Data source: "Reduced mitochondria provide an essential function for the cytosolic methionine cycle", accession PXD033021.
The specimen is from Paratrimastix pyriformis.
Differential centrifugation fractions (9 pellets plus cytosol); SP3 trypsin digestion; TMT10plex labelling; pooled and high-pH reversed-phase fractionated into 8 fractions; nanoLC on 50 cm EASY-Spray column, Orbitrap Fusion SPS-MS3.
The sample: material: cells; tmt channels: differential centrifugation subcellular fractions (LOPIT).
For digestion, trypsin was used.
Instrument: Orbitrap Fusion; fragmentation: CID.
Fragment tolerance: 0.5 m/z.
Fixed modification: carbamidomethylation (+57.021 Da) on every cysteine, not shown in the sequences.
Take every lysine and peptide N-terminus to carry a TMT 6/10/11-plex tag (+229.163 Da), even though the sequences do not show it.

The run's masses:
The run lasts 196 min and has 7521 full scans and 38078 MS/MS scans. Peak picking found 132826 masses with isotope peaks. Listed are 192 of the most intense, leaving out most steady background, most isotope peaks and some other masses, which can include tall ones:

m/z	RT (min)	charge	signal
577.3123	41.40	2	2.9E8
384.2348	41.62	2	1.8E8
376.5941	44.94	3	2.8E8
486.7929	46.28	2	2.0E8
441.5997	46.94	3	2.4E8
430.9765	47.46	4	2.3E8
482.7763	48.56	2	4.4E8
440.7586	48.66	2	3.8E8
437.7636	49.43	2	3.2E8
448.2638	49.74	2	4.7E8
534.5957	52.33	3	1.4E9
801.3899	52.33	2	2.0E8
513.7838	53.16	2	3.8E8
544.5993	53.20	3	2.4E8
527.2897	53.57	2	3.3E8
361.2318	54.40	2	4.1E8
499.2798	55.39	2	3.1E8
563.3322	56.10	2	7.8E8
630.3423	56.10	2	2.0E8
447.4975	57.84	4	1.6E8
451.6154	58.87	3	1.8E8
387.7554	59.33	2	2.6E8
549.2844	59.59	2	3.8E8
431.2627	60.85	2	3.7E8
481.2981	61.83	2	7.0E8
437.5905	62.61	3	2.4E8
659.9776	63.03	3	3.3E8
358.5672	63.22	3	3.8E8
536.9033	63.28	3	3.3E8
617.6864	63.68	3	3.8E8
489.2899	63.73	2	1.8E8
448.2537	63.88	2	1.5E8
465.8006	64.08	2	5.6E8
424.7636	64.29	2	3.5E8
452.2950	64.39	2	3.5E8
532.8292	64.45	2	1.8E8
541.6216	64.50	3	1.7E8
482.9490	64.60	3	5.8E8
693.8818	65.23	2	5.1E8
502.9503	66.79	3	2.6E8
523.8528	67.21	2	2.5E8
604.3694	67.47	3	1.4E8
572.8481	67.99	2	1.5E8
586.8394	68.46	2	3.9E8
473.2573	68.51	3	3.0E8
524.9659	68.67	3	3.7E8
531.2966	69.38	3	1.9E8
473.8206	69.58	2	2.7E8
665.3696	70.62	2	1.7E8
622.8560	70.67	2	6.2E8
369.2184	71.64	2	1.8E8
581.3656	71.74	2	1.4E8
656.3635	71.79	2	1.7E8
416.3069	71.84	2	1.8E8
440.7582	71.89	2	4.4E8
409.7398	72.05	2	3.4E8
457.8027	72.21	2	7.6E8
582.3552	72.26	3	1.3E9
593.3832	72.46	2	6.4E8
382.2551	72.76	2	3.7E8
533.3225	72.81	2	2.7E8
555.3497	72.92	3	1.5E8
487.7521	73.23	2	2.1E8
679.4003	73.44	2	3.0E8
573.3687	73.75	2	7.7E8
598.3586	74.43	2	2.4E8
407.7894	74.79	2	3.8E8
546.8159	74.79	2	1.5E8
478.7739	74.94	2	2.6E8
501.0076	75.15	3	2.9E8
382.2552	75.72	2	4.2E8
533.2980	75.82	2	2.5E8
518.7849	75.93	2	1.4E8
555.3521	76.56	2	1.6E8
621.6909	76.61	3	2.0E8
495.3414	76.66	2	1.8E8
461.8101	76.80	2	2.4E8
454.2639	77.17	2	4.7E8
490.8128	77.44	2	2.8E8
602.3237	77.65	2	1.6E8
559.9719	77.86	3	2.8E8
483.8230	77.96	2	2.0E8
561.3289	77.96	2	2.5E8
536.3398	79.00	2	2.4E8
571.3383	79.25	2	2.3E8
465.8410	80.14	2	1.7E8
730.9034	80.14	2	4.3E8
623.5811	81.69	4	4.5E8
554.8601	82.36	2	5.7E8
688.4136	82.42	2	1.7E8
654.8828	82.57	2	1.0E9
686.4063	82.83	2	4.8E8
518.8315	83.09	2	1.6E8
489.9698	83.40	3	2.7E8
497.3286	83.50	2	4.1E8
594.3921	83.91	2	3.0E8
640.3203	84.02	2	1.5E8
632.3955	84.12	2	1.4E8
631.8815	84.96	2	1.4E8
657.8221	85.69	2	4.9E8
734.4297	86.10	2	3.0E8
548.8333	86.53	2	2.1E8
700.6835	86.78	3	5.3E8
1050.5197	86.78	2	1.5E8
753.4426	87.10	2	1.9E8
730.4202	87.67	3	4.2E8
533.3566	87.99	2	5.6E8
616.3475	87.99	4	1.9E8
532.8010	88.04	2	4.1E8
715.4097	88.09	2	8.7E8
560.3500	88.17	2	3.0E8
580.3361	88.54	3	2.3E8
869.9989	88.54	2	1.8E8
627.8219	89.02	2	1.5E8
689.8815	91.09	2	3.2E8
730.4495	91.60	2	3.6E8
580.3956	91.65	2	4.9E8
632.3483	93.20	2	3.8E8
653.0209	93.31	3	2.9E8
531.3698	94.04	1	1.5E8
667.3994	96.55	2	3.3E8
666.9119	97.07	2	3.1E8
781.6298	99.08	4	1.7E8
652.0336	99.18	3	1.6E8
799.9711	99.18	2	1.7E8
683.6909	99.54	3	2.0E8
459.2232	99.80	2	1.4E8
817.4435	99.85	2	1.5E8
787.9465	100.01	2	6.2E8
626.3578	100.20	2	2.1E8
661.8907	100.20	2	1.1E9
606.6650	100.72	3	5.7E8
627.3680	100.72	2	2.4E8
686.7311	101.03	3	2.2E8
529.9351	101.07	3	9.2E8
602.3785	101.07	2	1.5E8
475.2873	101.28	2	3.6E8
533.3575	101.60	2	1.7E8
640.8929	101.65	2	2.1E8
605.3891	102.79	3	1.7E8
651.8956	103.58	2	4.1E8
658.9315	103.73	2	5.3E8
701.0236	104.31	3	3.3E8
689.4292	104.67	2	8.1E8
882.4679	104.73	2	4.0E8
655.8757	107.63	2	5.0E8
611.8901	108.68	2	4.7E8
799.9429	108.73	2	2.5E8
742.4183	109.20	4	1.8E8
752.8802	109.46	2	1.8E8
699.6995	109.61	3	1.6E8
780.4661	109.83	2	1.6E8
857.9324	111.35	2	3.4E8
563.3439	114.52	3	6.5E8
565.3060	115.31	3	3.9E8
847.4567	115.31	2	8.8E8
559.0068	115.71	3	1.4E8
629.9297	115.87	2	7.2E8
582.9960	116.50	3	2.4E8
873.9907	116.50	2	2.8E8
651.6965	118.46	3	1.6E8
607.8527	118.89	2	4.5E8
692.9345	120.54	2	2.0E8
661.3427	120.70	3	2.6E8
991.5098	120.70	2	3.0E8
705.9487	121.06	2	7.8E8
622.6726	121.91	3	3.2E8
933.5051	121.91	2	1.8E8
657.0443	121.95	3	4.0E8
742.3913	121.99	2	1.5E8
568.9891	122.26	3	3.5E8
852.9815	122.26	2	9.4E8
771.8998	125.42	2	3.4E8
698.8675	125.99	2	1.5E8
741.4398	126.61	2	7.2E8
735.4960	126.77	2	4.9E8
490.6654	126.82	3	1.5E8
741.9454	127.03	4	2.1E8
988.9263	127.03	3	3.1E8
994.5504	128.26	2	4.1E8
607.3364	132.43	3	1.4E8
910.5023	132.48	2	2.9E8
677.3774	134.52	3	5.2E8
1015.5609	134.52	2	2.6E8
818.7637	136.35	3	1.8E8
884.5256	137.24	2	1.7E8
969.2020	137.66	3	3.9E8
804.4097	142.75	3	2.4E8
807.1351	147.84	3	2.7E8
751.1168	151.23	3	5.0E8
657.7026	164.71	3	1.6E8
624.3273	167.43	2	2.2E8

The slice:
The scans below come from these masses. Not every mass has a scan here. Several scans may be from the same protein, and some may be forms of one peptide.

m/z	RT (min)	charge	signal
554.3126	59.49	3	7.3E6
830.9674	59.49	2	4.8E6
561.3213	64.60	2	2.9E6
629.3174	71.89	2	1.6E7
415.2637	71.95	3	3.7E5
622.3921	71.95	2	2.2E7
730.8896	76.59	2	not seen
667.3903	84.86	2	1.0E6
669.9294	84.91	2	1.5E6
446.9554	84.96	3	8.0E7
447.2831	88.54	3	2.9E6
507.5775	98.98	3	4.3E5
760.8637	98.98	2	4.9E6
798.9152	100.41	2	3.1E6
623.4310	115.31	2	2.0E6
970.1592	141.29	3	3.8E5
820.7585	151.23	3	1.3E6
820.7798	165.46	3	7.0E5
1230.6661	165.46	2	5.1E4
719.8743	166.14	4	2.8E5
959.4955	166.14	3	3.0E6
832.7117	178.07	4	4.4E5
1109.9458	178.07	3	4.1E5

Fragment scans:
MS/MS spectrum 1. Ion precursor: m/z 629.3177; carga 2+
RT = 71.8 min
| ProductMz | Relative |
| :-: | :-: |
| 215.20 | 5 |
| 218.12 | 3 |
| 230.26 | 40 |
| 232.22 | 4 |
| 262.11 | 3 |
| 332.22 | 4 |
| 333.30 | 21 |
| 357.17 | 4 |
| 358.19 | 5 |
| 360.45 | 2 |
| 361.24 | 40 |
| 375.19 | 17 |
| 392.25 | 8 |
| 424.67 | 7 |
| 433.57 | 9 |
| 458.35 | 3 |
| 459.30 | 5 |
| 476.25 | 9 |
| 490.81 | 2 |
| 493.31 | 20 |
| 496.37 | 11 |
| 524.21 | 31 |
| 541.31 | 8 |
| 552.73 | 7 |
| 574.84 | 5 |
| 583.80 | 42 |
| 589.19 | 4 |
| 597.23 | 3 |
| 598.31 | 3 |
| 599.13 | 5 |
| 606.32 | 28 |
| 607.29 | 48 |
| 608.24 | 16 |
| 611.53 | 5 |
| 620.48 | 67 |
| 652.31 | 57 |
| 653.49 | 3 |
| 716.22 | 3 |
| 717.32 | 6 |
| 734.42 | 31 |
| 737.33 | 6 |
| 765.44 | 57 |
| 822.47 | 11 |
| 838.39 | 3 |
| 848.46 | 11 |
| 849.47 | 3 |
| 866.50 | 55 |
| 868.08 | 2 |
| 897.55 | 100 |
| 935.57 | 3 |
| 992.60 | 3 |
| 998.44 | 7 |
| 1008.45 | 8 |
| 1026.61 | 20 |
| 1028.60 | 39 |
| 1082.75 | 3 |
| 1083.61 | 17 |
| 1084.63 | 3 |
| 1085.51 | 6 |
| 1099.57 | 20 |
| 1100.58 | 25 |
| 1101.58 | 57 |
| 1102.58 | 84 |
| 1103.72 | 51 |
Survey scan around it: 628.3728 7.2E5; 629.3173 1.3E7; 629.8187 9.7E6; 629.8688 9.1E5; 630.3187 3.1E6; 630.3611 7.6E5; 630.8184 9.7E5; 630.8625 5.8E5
Annotated peaks:
215.20 y2-NH3+
232.22 y2+
333.30 a1+
361.24 b1+
375.19 y3-NH3+
392.25 y3+
476.25 y4-NH3+
493.31 y4+
496.37 a2+
524.21 b2+
606.32 y5+
620.48 precursor-H2O++
652.31 b3+
653.49 b3+ isotope
717.32 y6-NH3+
734.42 y6+
765.44 b4+
848.46 b5-H2O+
866.50 b5+
897.55 y7+
1008.45 b6-H2O+
1026.61 b6+
1083.61 b7+
1084.63 b7+ isotope
Best hit: MYQLTCGR, 99%
From: Eukaryotic translation initiation factor 2 subunit beta (PAPYR_1563, A0ABQ8URW9)

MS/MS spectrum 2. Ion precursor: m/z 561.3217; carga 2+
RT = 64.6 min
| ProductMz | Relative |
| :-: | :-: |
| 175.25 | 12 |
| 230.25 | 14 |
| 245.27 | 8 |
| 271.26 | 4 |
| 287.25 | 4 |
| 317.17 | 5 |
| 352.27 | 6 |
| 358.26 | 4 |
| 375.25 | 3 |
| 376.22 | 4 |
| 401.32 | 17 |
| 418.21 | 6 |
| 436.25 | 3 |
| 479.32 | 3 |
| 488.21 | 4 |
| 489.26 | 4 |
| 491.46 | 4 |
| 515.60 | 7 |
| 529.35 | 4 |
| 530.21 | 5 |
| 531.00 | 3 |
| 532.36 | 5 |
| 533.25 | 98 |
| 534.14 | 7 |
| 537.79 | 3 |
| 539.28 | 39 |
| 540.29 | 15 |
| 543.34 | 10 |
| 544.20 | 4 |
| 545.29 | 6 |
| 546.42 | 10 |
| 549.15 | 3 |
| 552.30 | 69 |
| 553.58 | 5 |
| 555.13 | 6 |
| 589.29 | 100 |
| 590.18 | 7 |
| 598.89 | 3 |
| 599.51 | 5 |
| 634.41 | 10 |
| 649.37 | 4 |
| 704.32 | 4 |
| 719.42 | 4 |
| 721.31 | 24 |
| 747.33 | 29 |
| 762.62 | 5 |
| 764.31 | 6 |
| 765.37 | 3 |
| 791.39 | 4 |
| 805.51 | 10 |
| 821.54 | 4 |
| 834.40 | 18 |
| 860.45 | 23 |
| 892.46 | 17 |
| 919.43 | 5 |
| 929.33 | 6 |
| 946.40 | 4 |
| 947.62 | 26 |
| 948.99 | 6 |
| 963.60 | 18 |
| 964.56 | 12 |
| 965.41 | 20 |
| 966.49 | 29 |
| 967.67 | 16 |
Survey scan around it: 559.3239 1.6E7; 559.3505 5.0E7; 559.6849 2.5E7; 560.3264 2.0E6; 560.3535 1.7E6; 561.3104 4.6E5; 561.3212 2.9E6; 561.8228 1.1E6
Annotated peaks:
175.25 y1+
317.17 b1+
358.26 y3-NH3+
375.25 y3+
418.21 b2+
488.21 y4+
533.25 b3+
534.14 b3+ isotope
552.30 precursor-H2O++
589.29 y5+
590.18 y5+ isotope
634.41 b4+
704.32 y6+
747.33 b5+
805.51 y7+
860.45 b6+
947.62 b7+
Best hit: STDTLLSR, 99%
From: Eukaryotic translation initiation factor 2 subunit beta (PAPYR_1563, A0ABQ8URW9)

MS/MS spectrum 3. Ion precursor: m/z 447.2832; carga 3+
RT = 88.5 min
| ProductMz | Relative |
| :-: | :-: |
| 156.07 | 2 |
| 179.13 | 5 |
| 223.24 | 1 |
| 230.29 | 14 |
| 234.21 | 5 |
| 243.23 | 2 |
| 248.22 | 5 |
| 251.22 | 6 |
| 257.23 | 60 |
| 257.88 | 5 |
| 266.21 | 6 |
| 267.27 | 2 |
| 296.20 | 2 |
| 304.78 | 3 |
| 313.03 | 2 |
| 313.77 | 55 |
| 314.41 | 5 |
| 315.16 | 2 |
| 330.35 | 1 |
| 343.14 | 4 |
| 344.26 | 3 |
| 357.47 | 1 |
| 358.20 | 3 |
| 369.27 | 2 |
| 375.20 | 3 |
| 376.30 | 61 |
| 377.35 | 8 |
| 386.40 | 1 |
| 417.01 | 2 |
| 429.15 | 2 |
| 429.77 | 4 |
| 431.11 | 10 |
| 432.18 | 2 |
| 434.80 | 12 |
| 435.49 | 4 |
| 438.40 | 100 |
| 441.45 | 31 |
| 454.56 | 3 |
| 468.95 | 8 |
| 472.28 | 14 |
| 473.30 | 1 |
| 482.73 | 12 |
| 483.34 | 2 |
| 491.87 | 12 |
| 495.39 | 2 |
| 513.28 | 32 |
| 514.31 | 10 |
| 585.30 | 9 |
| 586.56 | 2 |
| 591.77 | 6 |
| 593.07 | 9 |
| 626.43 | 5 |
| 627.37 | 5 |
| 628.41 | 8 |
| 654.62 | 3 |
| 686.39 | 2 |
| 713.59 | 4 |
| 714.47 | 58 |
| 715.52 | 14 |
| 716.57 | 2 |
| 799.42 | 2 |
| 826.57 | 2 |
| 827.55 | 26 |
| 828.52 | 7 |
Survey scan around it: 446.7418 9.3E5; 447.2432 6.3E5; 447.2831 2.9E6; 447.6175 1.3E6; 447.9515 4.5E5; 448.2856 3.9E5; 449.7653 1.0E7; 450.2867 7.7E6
Annotated peaks:
257.23 y2++
313.77 y3++
376.30 y1+
377.35 y1+ isotope
434.80 y5++
441.45 precursor-H2O+++
472.28 b2+
473.30 b2+ isotope
482.73 b6++
513.28 y2+
514.31 y2+ isotope
585.30 b3+
626.43 y3+
714.47 b4+
715.52 b4+ isotope
827.55 b5+
828.52 b5+ isotope
Best hit: IQ(+0.98)LELHK, 95%
From: Aminoacyl-histidine dipeptidase (PAPYR_4967, A0ABQ8UIW2)

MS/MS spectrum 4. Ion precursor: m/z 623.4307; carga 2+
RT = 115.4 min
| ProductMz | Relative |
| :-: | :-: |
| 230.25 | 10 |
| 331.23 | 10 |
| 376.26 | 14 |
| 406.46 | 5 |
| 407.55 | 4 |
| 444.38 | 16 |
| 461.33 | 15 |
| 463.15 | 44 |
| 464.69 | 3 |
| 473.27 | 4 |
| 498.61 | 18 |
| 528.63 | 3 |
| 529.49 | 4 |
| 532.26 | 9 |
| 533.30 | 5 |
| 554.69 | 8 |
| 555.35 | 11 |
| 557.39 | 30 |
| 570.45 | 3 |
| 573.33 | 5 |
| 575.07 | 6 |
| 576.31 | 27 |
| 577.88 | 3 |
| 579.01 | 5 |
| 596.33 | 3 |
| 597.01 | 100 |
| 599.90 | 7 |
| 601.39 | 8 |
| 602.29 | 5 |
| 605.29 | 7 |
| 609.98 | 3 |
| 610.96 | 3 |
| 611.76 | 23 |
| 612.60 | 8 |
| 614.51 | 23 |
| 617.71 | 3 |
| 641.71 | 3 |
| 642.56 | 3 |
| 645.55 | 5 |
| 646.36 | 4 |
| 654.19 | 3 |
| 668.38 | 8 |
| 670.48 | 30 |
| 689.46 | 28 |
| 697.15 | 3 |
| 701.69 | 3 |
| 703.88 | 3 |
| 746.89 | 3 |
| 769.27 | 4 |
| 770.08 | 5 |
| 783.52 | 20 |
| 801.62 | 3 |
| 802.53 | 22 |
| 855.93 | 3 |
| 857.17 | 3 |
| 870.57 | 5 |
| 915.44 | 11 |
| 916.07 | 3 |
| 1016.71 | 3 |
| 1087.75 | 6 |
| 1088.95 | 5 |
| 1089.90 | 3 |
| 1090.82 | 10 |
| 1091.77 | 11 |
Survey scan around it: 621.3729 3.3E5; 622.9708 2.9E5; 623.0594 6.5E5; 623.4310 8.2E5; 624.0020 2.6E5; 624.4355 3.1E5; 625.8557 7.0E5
Annotated peaks:
331.23 b1+
376.26 y1+
444.38 b2+
463.15 y2+
529.49 a3+
557.39 b3+
576.31 y3+
614.51 precursor-H2O++
670.48 b4+
689.46 y4+
783.52 b5+
802.53 y5+
870.57 b6+
Best hit: TLLILSK, 99%
From: Conserved oligomeric Golgi complex subunit 3 (PAPYR_8106, A0ABQ8UBG5)

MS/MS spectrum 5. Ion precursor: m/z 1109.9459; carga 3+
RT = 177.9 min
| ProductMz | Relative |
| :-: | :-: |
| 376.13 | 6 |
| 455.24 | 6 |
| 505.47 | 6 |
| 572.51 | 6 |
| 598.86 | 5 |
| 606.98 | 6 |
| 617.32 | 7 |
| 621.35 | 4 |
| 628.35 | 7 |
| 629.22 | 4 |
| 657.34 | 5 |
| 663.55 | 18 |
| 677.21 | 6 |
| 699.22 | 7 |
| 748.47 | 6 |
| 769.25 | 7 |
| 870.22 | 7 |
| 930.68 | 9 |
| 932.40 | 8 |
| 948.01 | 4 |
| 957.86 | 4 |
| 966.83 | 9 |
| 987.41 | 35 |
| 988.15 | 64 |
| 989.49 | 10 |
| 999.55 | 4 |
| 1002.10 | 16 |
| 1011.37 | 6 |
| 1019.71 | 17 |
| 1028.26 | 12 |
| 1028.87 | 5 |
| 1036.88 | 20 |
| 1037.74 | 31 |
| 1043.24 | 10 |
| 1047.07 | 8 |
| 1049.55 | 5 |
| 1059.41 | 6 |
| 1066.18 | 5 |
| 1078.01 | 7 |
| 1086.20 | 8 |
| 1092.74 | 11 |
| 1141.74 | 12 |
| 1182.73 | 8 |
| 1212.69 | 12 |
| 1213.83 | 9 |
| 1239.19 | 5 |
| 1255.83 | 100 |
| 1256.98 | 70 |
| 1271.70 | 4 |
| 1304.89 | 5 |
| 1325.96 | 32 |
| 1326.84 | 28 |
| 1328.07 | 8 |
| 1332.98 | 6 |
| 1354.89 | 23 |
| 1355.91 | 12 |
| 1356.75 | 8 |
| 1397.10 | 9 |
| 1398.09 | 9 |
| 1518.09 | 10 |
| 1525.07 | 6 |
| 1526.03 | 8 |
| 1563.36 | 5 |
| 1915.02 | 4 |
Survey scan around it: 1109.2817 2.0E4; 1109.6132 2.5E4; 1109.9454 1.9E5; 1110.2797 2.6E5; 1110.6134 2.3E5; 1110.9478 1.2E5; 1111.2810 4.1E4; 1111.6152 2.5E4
Annotated peaks:
663.55 b11++
930.68 y6+
966.83 y15++
987.41 b17++
999.55 b7+
1002.10 y16++
1028.26 b18-H2O++
1141.74 b9+
1212.69 b10+
1213.83 b10+ isotope
1255.83 y9+
1256.98 y9+ isotope
1325.96 b11+
1326.84 b11+ isotope
1354.89 y10+
1355.91 y10+ isotope
1518.09 y11+
1525.07 b13+
Best hit: GQQLLTEAAALAQGDNYVPEVEALLQK, 99%
From: Tetratricopeptide repeat protein 5 (PAPYR_3771, A0ABQ8URR5)

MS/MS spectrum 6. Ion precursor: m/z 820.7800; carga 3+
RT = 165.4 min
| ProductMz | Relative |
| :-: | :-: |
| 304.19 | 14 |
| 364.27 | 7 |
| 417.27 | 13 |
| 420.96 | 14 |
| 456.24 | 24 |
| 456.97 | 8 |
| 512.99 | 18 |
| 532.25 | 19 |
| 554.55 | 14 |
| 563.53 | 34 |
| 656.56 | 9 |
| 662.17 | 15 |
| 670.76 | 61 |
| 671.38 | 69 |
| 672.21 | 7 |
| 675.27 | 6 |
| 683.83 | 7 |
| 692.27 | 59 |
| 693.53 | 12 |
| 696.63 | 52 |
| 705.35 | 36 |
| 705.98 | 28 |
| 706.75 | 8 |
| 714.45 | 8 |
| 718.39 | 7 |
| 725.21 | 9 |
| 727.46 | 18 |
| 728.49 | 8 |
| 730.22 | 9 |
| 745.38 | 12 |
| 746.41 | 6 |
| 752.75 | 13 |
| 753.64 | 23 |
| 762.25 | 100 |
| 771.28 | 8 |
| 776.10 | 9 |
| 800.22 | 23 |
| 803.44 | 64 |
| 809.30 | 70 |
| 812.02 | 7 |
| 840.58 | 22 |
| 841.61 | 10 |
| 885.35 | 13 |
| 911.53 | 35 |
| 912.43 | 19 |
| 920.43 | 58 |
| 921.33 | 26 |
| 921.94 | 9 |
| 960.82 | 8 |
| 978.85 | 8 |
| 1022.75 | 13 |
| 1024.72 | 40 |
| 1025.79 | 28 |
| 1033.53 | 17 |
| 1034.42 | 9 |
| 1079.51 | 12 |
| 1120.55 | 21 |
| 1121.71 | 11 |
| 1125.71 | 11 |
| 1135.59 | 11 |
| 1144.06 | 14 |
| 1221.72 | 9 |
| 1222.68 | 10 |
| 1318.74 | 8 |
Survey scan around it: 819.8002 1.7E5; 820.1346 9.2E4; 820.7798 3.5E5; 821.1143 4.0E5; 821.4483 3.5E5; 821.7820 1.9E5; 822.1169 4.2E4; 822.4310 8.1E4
Annotated peaks:
304.19 y2+
364.27 b5++
417.27 y3+
420.96 b6++
512.99 b8++
532.25 y4+
563.53 b9++
656.56 b4+
671.38 b11++
675.27 y5-NH3+
692.27 y5+
705.35 b12-H2O++
714.45 b12++
727.46 b5+
728.49 b5+ isotope
762.25 b13-H2O++
771.28 b13++
840.58 b6+
841.61 b6+ isotope
885.35 b15++
911.53 b7+
912.43 b7+ isotope
920.43 y7+
921.33 y7+ isotope
1022.75 b17++
1024.72 b8+
1025.79 b8+ isotope
1033.53 y8+
1034.42 y8+ isotope
1120.55 y9+
1121.71 y9+ isotope
1125.71 b9+
1221.72 b10-H2O+ or y10+
Best hit: ALLEAIAITNTSLVECDLER, 99%
From: Uncharacterized protein (PAPYR_4395, A0ABQ8UMX7)

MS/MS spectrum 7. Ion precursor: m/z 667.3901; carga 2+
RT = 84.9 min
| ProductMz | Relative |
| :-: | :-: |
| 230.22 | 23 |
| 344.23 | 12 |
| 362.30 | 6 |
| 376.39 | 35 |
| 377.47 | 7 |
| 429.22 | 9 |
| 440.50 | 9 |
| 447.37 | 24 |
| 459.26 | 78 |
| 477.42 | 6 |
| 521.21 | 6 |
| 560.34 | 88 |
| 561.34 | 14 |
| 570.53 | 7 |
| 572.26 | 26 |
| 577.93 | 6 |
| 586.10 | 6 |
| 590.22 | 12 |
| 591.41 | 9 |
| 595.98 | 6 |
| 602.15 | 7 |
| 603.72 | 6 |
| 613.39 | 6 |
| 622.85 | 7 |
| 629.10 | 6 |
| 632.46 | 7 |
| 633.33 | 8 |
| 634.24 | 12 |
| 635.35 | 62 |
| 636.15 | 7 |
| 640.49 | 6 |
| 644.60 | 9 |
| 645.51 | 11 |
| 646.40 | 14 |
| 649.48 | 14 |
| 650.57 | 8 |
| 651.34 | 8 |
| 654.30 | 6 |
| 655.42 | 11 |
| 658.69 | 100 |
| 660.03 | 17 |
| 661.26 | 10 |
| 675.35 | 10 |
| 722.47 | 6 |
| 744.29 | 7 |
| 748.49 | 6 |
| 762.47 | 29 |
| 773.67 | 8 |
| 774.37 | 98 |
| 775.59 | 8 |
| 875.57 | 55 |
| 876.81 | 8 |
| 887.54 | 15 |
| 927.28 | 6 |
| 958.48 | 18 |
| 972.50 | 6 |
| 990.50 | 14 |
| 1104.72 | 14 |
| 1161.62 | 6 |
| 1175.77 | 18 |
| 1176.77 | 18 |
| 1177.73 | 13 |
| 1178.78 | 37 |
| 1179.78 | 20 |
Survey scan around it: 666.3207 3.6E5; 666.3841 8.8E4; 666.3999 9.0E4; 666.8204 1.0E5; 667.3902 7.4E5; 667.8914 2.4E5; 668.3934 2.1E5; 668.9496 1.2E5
Annotated peaks:
344.23 b1+
376.39 y1+
377.47 y1+ isotope
429.22 y2-H2O+ or y6-H2O++
447.37 y2+
459.26 b2+
560.34 y3+
561.34 y3+ isotope
572.26 b3+
658.69 precursor-H2O++
675.35 y4+
762.47 y5+
774.37 b5+
875.57 y6+
887.54 b6+
958.48 b7+
972.50 y7-H2O+
990.50 y7+
Best hit: NDLSDLAK, 99%
From: Conserved oligomeric Golgi complex subunit 3 (PAPYR_8106, A0ABQ8UBG5)

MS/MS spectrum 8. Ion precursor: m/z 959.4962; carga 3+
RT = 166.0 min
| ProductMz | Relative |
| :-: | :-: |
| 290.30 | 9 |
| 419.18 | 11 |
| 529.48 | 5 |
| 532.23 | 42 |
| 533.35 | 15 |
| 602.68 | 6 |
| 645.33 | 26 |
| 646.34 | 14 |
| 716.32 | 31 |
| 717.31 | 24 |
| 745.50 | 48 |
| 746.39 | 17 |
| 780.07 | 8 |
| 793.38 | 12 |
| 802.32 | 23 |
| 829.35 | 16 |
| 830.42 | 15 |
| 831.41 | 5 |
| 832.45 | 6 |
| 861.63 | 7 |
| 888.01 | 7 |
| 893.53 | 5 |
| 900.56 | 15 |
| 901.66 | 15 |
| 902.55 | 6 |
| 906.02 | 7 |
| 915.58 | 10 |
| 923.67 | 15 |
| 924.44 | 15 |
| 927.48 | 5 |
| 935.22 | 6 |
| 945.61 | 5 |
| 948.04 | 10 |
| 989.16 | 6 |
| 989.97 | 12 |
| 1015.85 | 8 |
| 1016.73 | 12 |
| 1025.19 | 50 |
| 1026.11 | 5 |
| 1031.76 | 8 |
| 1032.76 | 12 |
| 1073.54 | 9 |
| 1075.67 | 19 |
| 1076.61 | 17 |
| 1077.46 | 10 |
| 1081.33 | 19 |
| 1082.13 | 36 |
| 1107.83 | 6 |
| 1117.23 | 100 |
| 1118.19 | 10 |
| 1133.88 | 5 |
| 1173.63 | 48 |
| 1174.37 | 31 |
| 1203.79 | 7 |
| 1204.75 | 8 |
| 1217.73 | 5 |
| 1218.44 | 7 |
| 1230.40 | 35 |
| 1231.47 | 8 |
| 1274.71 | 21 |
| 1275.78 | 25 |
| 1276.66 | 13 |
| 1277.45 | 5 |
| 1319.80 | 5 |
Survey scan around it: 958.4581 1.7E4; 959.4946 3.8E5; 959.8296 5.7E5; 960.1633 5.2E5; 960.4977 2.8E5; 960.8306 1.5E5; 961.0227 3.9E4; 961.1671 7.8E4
Annotated peaks:
290.30 y2+
419.18 y3+
532.23 y4+
533.35 y4+ isotope
645.33 y5+
716.32 y6+
745.50 b13++
780.07 y15++
802.32 b14++
829.35 y7+
861.63 b6+
888.01 b16++
900.56 y8+
923.67 b17++
945.61 b7-NH3+
989.16 b18++
1031.76 y9+
1075.67 b8+
1081.33 b20++
1203.79 b10+
1217.73 y11+
1274.71 y12+
Best hit: LMATNTTLGADNGIGDAMALAILEDR, 99%
From: Aminoacyl-histidine dipeptidase (PAPYR_4967, A0ABQ8UIW2)

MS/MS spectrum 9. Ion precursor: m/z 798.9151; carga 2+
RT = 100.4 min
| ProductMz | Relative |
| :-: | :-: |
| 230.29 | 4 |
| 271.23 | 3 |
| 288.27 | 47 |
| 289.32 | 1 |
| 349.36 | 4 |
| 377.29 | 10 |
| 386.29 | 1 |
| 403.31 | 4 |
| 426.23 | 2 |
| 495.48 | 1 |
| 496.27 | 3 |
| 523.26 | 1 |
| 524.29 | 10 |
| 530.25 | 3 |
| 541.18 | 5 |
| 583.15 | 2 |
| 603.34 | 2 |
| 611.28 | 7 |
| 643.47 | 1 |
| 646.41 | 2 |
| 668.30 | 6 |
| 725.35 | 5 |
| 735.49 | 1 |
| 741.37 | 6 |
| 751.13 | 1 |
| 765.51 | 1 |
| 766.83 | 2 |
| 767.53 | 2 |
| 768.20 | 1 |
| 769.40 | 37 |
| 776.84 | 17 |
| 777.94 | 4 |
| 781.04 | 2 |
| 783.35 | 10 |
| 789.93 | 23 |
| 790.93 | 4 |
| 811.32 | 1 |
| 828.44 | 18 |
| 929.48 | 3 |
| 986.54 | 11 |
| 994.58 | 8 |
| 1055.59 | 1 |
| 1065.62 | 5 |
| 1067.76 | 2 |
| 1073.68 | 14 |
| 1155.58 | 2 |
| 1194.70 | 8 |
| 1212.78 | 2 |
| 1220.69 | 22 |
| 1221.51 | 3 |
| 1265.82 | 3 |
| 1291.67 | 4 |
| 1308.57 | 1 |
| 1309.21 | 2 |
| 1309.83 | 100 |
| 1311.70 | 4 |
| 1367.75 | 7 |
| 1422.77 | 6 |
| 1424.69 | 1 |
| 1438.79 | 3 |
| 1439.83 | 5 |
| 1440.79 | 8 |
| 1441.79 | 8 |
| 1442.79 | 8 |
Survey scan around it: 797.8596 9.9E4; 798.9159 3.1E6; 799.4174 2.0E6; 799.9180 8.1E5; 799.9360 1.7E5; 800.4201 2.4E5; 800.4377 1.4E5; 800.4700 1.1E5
Annotated peaks:
271.23 y2-NH3+
288.27 y2+
349.36 a1+
377.29 b1+
403.31 y3+
496.27 a2+
524.29 b2+
603.34 y5+
611.28 b3+
668.30 b4+
741.37 a5+
769.40 b5+
789.93 precursor-H2O++
828.44 y7+
929.48 y8+
986.54 y9+
994.58 b7+
1065.62 b8+
1073.68 y10+
1194.70 b9+
1220.69 y11+
1221.51 y11+ isotope
1291.67 b10-H2O+
1309.83 b10+
1422.77 b11+
Best hit: FFSGTPQAEDLR, 99%
From: Tetratricopeptide repeat protein 5 (PAPYR_3771, A0ABQ8URR5)

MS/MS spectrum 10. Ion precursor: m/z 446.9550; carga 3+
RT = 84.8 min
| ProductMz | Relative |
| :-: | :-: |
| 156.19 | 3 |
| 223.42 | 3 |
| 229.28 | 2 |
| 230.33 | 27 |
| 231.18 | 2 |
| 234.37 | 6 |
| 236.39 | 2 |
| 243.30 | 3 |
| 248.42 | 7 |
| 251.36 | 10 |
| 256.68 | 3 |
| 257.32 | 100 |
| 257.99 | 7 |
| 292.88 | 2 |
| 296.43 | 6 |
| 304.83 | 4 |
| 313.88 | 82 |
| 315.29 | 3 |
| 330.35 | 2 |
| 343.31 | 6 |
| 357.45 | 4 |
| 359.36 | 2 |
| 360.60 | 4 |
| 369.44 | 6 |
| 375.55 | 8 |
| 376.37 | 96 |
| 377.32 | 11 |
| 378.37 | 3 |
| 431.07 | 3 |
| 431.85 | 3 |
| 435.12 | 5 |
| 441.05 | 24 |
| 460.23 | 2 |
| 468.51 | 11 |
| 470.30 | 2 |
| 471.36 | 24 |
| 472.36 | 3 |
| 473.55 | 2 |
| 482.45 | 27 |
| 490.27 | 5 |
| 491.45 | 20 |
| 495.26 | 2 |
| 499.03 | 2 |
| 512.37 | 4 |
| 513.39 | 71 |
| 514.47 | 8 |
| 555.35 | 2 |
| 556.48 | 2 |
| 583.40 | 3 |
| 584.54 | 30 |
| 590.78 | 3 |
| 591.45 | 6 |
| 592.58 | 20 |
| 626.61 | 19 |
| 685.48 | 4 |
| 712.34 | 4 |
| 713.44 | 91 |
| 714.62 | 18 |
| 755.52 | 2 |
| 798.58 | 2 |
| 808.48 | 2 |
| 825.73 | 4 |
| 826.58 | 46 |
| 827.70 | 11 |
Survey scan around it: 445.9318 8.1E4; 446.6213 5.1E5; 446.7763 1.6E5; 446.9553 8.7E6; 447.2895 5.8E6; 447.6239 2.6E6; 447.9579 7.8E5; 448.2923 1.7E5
Compared with scan 3, this peptide measures about 0.98 Da lighter. Shared peaks include scan 3's b6++, y1+, y2+, y2++, y3+ and y3++.
Annotated peaks:
257.32 y2++
313.88 y3++
315.29 a1+
343.31 b1+
376.37 y1+
377.32 y1+ isotope
441.05 precursor-H2O+++
471.36 b2+
472.36 b2+ isotope
482.45 b6++
513.39 y2+
514.47 y2+ isotope
556.48 a3+
584.54 b3+
626.61 y3+
713.44 b4+
714.62 b4+ isotope
755.52 y4+
826.58 b5+
827.70 b5+ isotope
Best hit: IQLELHK, 99%
From: Aminoacyl-histidine dipeptidase (PAPYR_4967, A0ABQ8UIW2)

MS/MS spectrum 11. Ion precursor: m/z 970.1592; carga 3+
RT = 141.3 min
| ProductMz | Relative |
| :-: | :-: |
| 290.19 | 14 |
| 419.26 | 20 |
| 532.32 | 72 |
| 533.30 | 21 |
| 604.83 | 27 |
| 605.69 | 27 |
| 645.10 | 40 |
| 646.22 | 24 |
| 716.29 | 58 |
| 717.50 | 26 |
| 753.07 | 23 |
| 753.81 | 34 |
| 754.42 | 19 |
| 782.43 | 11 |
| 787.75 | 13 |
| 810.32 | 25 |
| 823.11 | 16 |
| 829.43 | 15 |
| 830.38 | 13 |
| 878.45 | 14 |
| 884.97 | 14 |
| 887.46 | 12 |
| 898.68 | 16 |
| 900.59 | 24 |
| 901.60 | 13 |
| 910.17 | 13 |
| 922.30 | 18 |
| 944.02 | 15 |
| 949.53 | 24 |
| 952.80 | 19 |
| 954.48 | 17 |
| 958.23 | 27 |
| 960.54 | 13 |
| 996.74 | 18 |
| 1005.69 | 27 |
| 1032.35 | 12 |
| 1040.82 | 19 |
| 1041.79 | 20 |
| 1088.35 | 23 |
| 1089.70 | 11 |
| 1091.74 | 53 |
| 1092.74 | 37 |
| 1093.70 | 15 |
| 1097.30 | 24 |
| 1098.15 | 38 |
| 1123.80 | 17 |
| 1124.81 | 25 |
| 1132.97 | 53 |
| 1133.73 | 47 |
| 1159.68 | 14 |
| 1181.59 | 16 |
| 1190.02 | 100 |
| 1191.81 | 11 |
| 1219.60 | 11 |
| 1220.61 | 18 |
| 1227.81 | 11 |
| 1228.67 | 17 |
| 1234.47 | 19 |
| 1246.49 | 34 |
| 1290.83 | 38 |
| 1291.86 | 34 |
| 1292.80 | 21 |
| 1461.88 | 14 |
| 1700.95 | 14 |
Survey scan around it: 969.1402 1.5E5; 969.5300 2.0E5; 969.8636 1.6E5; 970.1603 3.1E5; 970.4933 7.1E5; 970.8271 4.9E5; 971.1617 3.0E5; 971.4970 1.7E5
Relative to scan 8, the neutral mass is about 31.99 Da heavier. Shared peaks include scan 8's y2+, y3+, y4+, y5+, y6+, y7+ and y8+. Shifted by that mass, divided by the ion's charge: that scan's b20++ to 1097.30.
Annotated peaks:
290.19 y2+
419.26 y3+
532.32 y4+
645.10 y5+
716.29 y6+
753.81 b13++
787.75 y15++
810.32 b14++
829.43 y7+
900.59 y8+
901.60 y8+ isotope
960.54 b7-H2O+
1040.82 b19++
1088.35 b20-H2O++
1091.74 b8+
1092.74 b8+ isotope
1097.30 b20++
1132.97 b21++
1219.60 b10+
1290.83 y12+
1291.86 y12+ isotope
Best hit: LM(+15.99)ATNTTLGADNGIGDAM(+15.99)ALAILEDR, 90%
From: Aminoacyl-histidine dipeptidase (PAPYR_4967, A0ABQ8UIW2)

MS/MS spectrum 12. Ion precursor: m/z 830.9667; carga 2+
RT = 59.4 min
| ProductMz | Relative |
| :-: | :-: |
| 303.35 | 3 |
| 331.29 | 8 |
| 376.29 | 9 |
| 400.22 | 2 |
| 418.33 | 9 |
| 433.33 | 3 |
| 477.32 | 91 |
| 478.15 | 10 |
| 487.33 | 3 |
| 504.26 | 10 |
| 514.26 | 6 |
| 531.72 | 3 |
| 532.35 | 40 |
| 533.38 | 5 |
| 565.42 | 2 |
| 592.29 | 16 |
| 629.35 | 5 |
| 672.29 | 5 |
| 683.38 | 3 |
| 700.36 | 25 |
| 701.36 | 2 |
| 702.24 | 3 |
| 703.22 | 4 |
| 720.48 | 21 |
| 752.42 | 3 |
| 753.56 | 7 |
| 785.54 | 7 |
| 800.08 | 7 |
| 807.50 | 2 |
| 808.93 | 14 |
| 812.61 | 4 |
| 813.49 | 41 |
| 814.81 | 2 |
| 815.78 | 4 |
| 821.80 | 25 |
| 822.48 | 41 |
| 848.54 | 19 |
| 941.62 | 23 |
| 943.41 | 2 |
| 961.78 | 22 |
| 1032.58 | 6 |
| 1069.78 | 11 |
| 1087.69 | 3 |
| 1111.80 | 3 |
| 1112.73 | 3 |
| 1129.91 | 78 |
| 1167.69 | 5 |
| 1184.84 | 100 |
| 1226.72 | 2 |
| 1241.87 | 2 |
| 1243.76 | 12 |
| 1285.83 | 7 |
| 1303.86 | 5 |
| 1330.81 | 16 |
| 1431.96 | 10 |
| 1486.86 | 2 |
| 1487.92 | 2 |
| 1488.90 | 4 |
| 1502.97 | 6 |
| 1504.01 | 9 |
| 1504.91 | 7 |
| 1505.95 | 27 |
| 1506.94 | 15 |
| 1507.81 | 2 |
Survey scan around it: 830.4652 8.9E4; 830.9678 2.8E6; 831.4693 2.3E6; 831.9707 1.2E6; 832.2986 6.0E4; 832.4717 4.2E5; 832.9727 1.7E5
Annotated peaks:
303.35 a1+
331.29 b1+
376.29 y1+
400.22 b2-H2O+
418.33 b2+
477.32 y2+
478.15 y2+ isotope
504.26 a3+
514.26 b3-H2O+
532.35 b3+
533.38 b3+ isotope
565.42 y8++
592.29 y3+
629.35 b4+
683.38 b5-NH3+
700.36 b5+
701.36 b5+ isotope
720.48 y4+
785.54 a6+
813.49 b6+
821.80 precursor-H2O++
848.54 y5+
941.62 b7+
961.78 y6+
1032.58 y7+
1069.78 b8+
1111.80 y8-H2O+
1112.73 y8-NH3+
1129.91 y8+
1167.69 b9-NH3+
1184.84 b9+
1226.72 y9-NH3+
1243.76 y9+
1285.83 b10+
1330.81 y10+
Best hit: TSNPALQQDTK, 99%
From: Eukaryotic translation initiation factor 2 subunit beta (PAPYR_1563, A0ABQ8URW9)

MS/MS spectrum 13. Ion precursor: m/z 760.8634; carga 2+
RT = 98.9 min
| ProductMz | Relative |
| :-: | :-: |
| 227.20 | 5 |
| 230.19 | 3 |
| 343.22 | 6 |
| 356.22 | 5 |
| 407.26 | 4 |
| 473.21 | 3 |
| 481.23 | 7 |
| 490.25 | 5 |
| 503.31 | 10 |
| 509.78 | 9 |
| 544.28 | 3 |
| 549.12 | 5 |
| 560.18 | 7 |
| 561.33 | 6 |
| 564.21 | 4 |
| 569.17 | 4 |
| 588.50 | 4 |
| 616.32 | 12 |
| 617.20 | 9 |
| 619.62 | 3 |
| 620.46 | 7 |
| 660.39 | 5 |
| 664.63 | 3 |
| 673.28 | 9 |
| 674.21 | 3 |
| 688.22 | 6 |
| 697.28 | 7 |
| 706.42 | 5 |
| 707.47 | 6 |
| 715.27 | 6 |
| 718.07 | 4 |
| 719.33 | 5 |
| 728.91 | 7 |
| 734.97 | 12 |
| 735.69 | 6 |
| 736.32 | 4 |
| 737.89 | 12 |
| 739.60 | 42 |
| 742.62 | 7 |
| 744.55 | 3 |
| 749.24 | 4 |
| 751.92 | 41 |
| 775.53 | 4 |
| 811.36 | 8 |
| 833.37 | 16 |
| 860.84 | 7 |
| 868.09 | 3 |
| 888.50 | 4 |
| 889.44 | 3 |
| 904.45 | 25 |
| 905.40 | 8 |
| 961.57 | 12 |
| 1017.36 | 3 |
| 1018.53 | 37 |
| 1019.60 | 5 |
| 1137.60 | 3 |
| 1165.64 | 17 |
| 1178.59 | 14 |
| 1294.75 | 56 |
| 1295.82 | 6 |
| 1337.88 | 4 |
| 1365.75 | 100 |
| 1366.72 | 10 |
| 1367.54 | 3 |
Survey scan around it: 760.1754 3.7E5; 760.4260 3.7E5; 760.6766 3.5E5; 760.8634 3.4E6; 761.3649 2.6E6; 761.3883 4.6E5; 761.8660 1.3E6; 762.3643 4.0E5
Annotated peaks:
227.20 y2+
343.22 b1+
356.22 y3+
503.31 b2+ or y4+
509.78 y10++
560.18 y5+
588.50 a3+
616.32 b3+
673.28 b4+
674.21 b4+ isotope
688.22 y7+
751.92 precursor-H2O++
833.37 b5+
904.45 b6+
961.57 b7+
1018.53 y10+ or b8+
1137.60 a9+
1165.64 b9+
1178.59 y11+
1294.75 b10+
1295.82 b10+ isotope
1365.75 b11+
1366.72 b11+ isotope
Best hit: ICIGCAGGFEAH, 99%
From: Aminoacyl-histidine dipeptidase (PAPYR_4967, A0ABQ8UIW2)

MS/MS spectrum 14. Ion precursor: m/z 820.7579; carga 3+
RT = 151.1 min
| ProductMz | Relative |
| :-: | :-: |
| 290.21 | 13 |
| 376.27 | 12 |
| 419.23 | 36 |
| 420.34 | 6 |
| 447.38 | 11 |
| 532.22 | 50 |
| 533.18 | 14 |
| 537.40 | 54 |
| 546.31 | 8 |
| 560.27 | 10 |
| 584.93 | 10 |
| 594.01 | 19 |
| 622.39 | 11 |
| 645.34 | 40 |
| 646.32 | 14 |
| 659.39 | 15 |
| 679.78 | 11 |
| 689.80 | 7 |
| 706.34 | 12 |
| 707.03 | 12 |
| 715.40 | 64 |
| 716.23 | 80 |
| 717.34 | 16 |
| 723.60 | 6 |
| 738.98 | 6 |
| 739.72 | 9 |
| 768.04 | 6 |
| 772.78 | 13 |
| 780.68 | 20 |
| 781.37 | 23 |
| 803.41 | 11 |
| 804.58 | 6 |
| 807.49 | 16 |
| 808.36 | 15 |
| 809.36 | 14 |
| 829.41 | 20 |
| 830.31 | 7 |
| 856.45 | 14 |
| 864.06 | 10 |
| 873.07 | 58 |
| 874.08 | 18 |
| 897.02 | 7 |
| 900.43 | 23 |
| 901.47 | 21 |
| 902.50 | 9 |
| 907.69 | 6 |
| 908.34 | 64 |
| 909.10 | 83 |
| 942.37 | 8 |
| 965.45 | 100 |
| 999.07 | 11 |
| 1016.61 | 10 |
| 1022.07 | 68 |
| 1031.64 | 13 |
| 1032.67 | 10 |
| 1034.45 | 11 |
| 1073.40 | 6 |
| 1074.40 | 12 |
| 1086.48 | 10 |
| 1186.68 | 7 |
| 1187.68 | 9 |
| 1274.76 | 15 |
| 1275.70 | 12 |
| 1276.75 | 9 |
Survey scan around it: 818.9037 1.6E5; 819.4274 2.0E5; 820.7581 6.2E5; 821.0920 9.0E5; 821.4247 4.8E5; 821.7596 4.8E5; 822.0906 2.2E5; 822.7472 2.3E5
Compared with scan 8, this peptide measures about 416.21 Da lighter. Recurring here: that scan's y2+, y3+, y4+, y5+, y7+, y8+ and y9+. Moved by the same mass, divided by the ion's charge: scan 8's b8+ to 659.39 (b4+ here), b13++ to 537.40 (b9++ here), b16++ to 679.78 (b12++ here), b17++ to 715.40 (b13++ here), b18++ to 781.37 (b14++ here).
Annotated peaks:
290.21 y2+
419.23 y3+
420.34 y3+ isotope
532.22 y4+
533.18 y4+ isotope
537.40 b9++
546.31 b3+
622.39 b11++
645.34 y5+
646.32 y5+ isotope
659.39 b4+
679.78 b12++
706.34 b13-H2O++
715.40 b13++
716.23 y6+ or b5+
781.37 b14++
807.49 b15-H2O++
829.41 y7+
830.31 y7+ isotope
864.06 b16-H2O++ or y17-H2O++
873.07 y17++ or b16++
900.43 y8+
908.34 b17++
965.45 b18++
1016.61 b8+
1031.64 y9+
1032.67 y9+ isotope
1073.40 b9+
1086.48 b20++
1186.68 b10+
Best hit: NTTLGADNGIGDAMALAILEDR, 99%
From: Aminoacyl-histidine dipeptidase (PAPYR_4967, A0ABQ8UIW2)

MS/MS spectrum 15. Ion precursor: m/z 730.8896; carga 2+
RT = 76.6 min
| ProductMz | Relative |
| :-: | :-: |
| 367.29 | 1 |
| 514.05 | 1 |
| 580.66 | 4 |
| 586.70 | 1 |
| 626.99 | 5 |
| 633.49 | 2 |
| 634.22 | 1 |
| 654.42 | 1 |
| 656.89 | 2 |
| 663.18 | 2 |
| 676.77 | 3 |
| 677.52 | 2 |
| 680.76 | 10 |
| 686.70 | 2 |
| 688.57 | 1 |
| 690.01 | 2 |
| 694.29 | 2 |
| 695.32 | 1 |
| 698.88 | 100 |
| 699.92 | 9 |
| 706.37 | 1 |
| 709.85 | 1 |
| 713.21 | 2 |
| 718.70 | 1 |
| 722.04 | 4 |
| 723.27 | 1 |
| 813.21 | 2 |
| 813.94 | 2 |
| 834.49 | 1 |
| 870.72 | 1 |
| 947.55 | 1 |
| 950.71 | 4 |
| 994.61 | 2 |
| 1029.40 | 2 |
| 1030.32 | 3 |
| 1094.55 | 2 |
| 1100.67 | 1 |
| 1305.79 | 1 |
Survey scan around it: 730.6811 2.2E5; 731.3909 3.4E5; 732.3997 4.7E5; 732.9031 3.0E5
Annotated peaks:
722.04 precursor-H2O++
Best hit: HFLGMM(+15.99)QVPR, 50% or HFLGM(+15.99)MQVPR, 40%
From: Aminoacyl-histidine dipeptidase (PAPYR_4967, A0ABQ8UIW2)

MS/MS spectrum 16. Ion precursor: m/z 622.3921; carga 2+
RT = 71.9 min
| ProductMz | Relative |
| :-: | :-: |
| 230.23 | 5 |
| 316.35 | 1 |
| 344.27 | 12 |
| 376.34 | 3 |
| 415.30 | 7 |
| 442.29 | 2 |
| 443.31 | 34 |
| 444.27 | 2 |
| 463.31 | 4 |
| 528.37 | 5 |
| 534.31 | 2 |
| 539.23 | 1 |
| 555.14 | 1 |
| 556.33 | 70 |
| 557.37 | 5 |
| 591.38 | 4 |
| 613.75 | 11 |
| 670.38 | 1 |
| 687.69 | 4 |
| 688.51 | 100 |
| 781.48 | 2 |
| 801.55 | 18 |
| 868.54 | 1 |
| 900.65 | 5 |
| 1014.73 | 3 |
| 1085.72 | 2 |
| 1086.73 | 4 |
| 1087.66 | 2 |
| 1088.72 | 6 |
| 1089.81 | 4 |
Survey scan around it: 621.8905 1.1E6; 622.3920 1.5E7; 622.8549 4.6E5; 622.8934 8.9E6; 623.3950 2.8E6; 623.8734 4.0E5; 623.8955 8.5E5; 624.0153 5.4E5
Annotated peaks:
344.27 b1+
376.34 y1+
415.30 a2+
443.31 b2+
444.27 b2+ isotope
463.31 y2+
528.37 a3+
534.31 y3+
556.33 b3+
557.37 b3+ isotope
591.38 y4+
613.75 precursor-H2O++
688.51 y5+
781.48 b6+
801.55 y6+
868.54 b7+
900.65 y7+
Best hit: NVIPGASK, 99%
From: Aminoacyl-histidine dipeptidase (PAPYR_4967, A0ABQ8UIW2)

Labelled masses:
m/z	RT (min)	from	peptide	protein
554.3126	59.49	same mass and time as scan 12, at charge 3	TSNPALQQDTK	Eukaryotic translation initiation factor 2 subunit beta (A0ABQ8URW9)
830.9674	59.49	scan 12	TSNPALQQDTK	Eukaryotic translation initiation factor 2 subunit beta (A0ABQ8URW9)
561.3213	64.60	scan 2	STDTLLSR	Eukaryotic translation initiation factor 2 subunit beta (A0ABQ8URW9)
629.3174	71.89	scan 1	MYQLTCGR	Eukaryotic translation initiation factor 2 subunit beta (A0ABQ8URW9)
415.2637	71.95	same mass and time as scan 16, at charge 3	NVIPGASK	Aminoacyl-histidine dipeptidase (A0ABQ8UIW2)
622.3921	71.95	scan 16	NVIPGASK	Aminoacyl-histidine dipeptidase (A0ABQ8UIW2)
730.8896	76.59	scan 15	HFLGMM(+15.99)QVPR (site uncertain)	Aminoacyl-histidine dipeptidase (A0ABQ8UIW2)
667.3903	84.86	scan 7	NDLSDLAK	Conserved oligomeric Golgi complex subunit 3 (A0ABQ8UBG5)
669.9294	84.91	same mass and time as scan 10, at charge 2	IQLELHK	Aminoacyl-histidine dipeptidase (A0ABQ8UIW2)
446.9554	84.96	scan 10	IQLELHK	Aminoacyl-histidine dipeptidase (A0ABQ8UIW2)
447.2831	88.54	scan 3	IQ(+0.98)LELHK	Aminoacyl-histidine dipeptidase (A0ABQ8UIW2)
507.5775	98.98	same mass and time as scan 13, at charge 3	ICIGCAGGFEAH	Aminoacyl-histidine dipeptidase (A0ABQ8UIW2)
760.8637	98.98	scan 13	ICIGCAGGFEAH	Aminoacyl-histidine dipeptidase (A0ABQ8UIW2)
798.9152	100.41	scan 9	FFSGTPQAEDLR	Tetratricopeptide repeat protein 5 (A0ABQ8URR5)
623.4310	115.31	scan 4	TLLILSK	Conserved oligomeric Golgi complex subunit 3 (A0ABQ8UBG5)
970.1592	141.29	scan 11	LM(+15.99)ATNTTLGADNGIGDAM(+15.99)ALAILEDR	Aminoacyl-histidine dipeptidase (A0ABQ8UIW2)
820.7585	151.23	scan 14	NTTLGADNGIGDAMALAILEDR	Aminoacyl-histidine dipeptidase (A0ABQ8UIW2)
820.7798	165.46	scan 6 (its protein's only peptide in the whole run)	ALLEAIAITNTSLVECDLER	Uncharacterized protein (A0ABQ8UMX7) (rests on one peptide)
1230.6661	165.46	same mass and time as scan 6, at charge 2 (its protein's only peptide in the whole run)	ALLEAIAITNTSLVECDLER	Uncharacterized protein (A0ABQ8UMX7) (rests on one peptide)
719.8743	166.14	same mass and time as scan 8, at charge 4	LMATNTTLGADNGIGDAMALAILEDR	Aminoacyl-histidine dipeptidase (A0ABQ8UIW2)
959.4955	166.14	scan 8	LMATNTTLGADNGIGDAMALAILEDR	Aminoacyl-histidine dipeptidase (A0ABQ8UIW2)
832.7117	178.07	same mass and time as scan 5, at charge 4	GQQLLTEAAALAQGDNYVPEVEALLQK	Tetratricopeptide repeat protein 5 (A0ABQ8URR5)
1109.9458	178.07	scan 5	GQQLLTEAAALAQGDNYVPEVEALLQK	Tetratricopeptide repeat protein 5 (A0ABQ8URR5)

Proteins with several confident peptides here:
- Scans 1, 2 and 12: 3 peptides of Eukaryotic translation initiation factor 2 subunit beta (PAPYR_1563, A0ABQ8URW9). These scans cover residues 84-94, 178-185 and 190-197 of its 224 residues.
- Scans 3, 8, 10, 11, 13, 14, 15 and 16: 6 peptides of Aminoacyl-histidine dipeptidase (PAPYR_4967, A0ABQ8UIW2). These scans cover residues 21-30, 113-138, 184-195, 210-216 and 264-271 of its 497 residues.
- Scans 4 and 7: 2 peptides of Conserved oligomeric Golgi complex subunit 3 (PAPYR_8106, A0ABQ8UBG5). These scans cover residues 9-16 and 705-711 of its 836 residues.
- Scans 5 and 9: 2 peptides of Tetratricopeptide repeat protein 5 (PAPYR_3771, A0ABQ8URR5). These scans cover residues 37-63 and 167-178 of its 398 residues.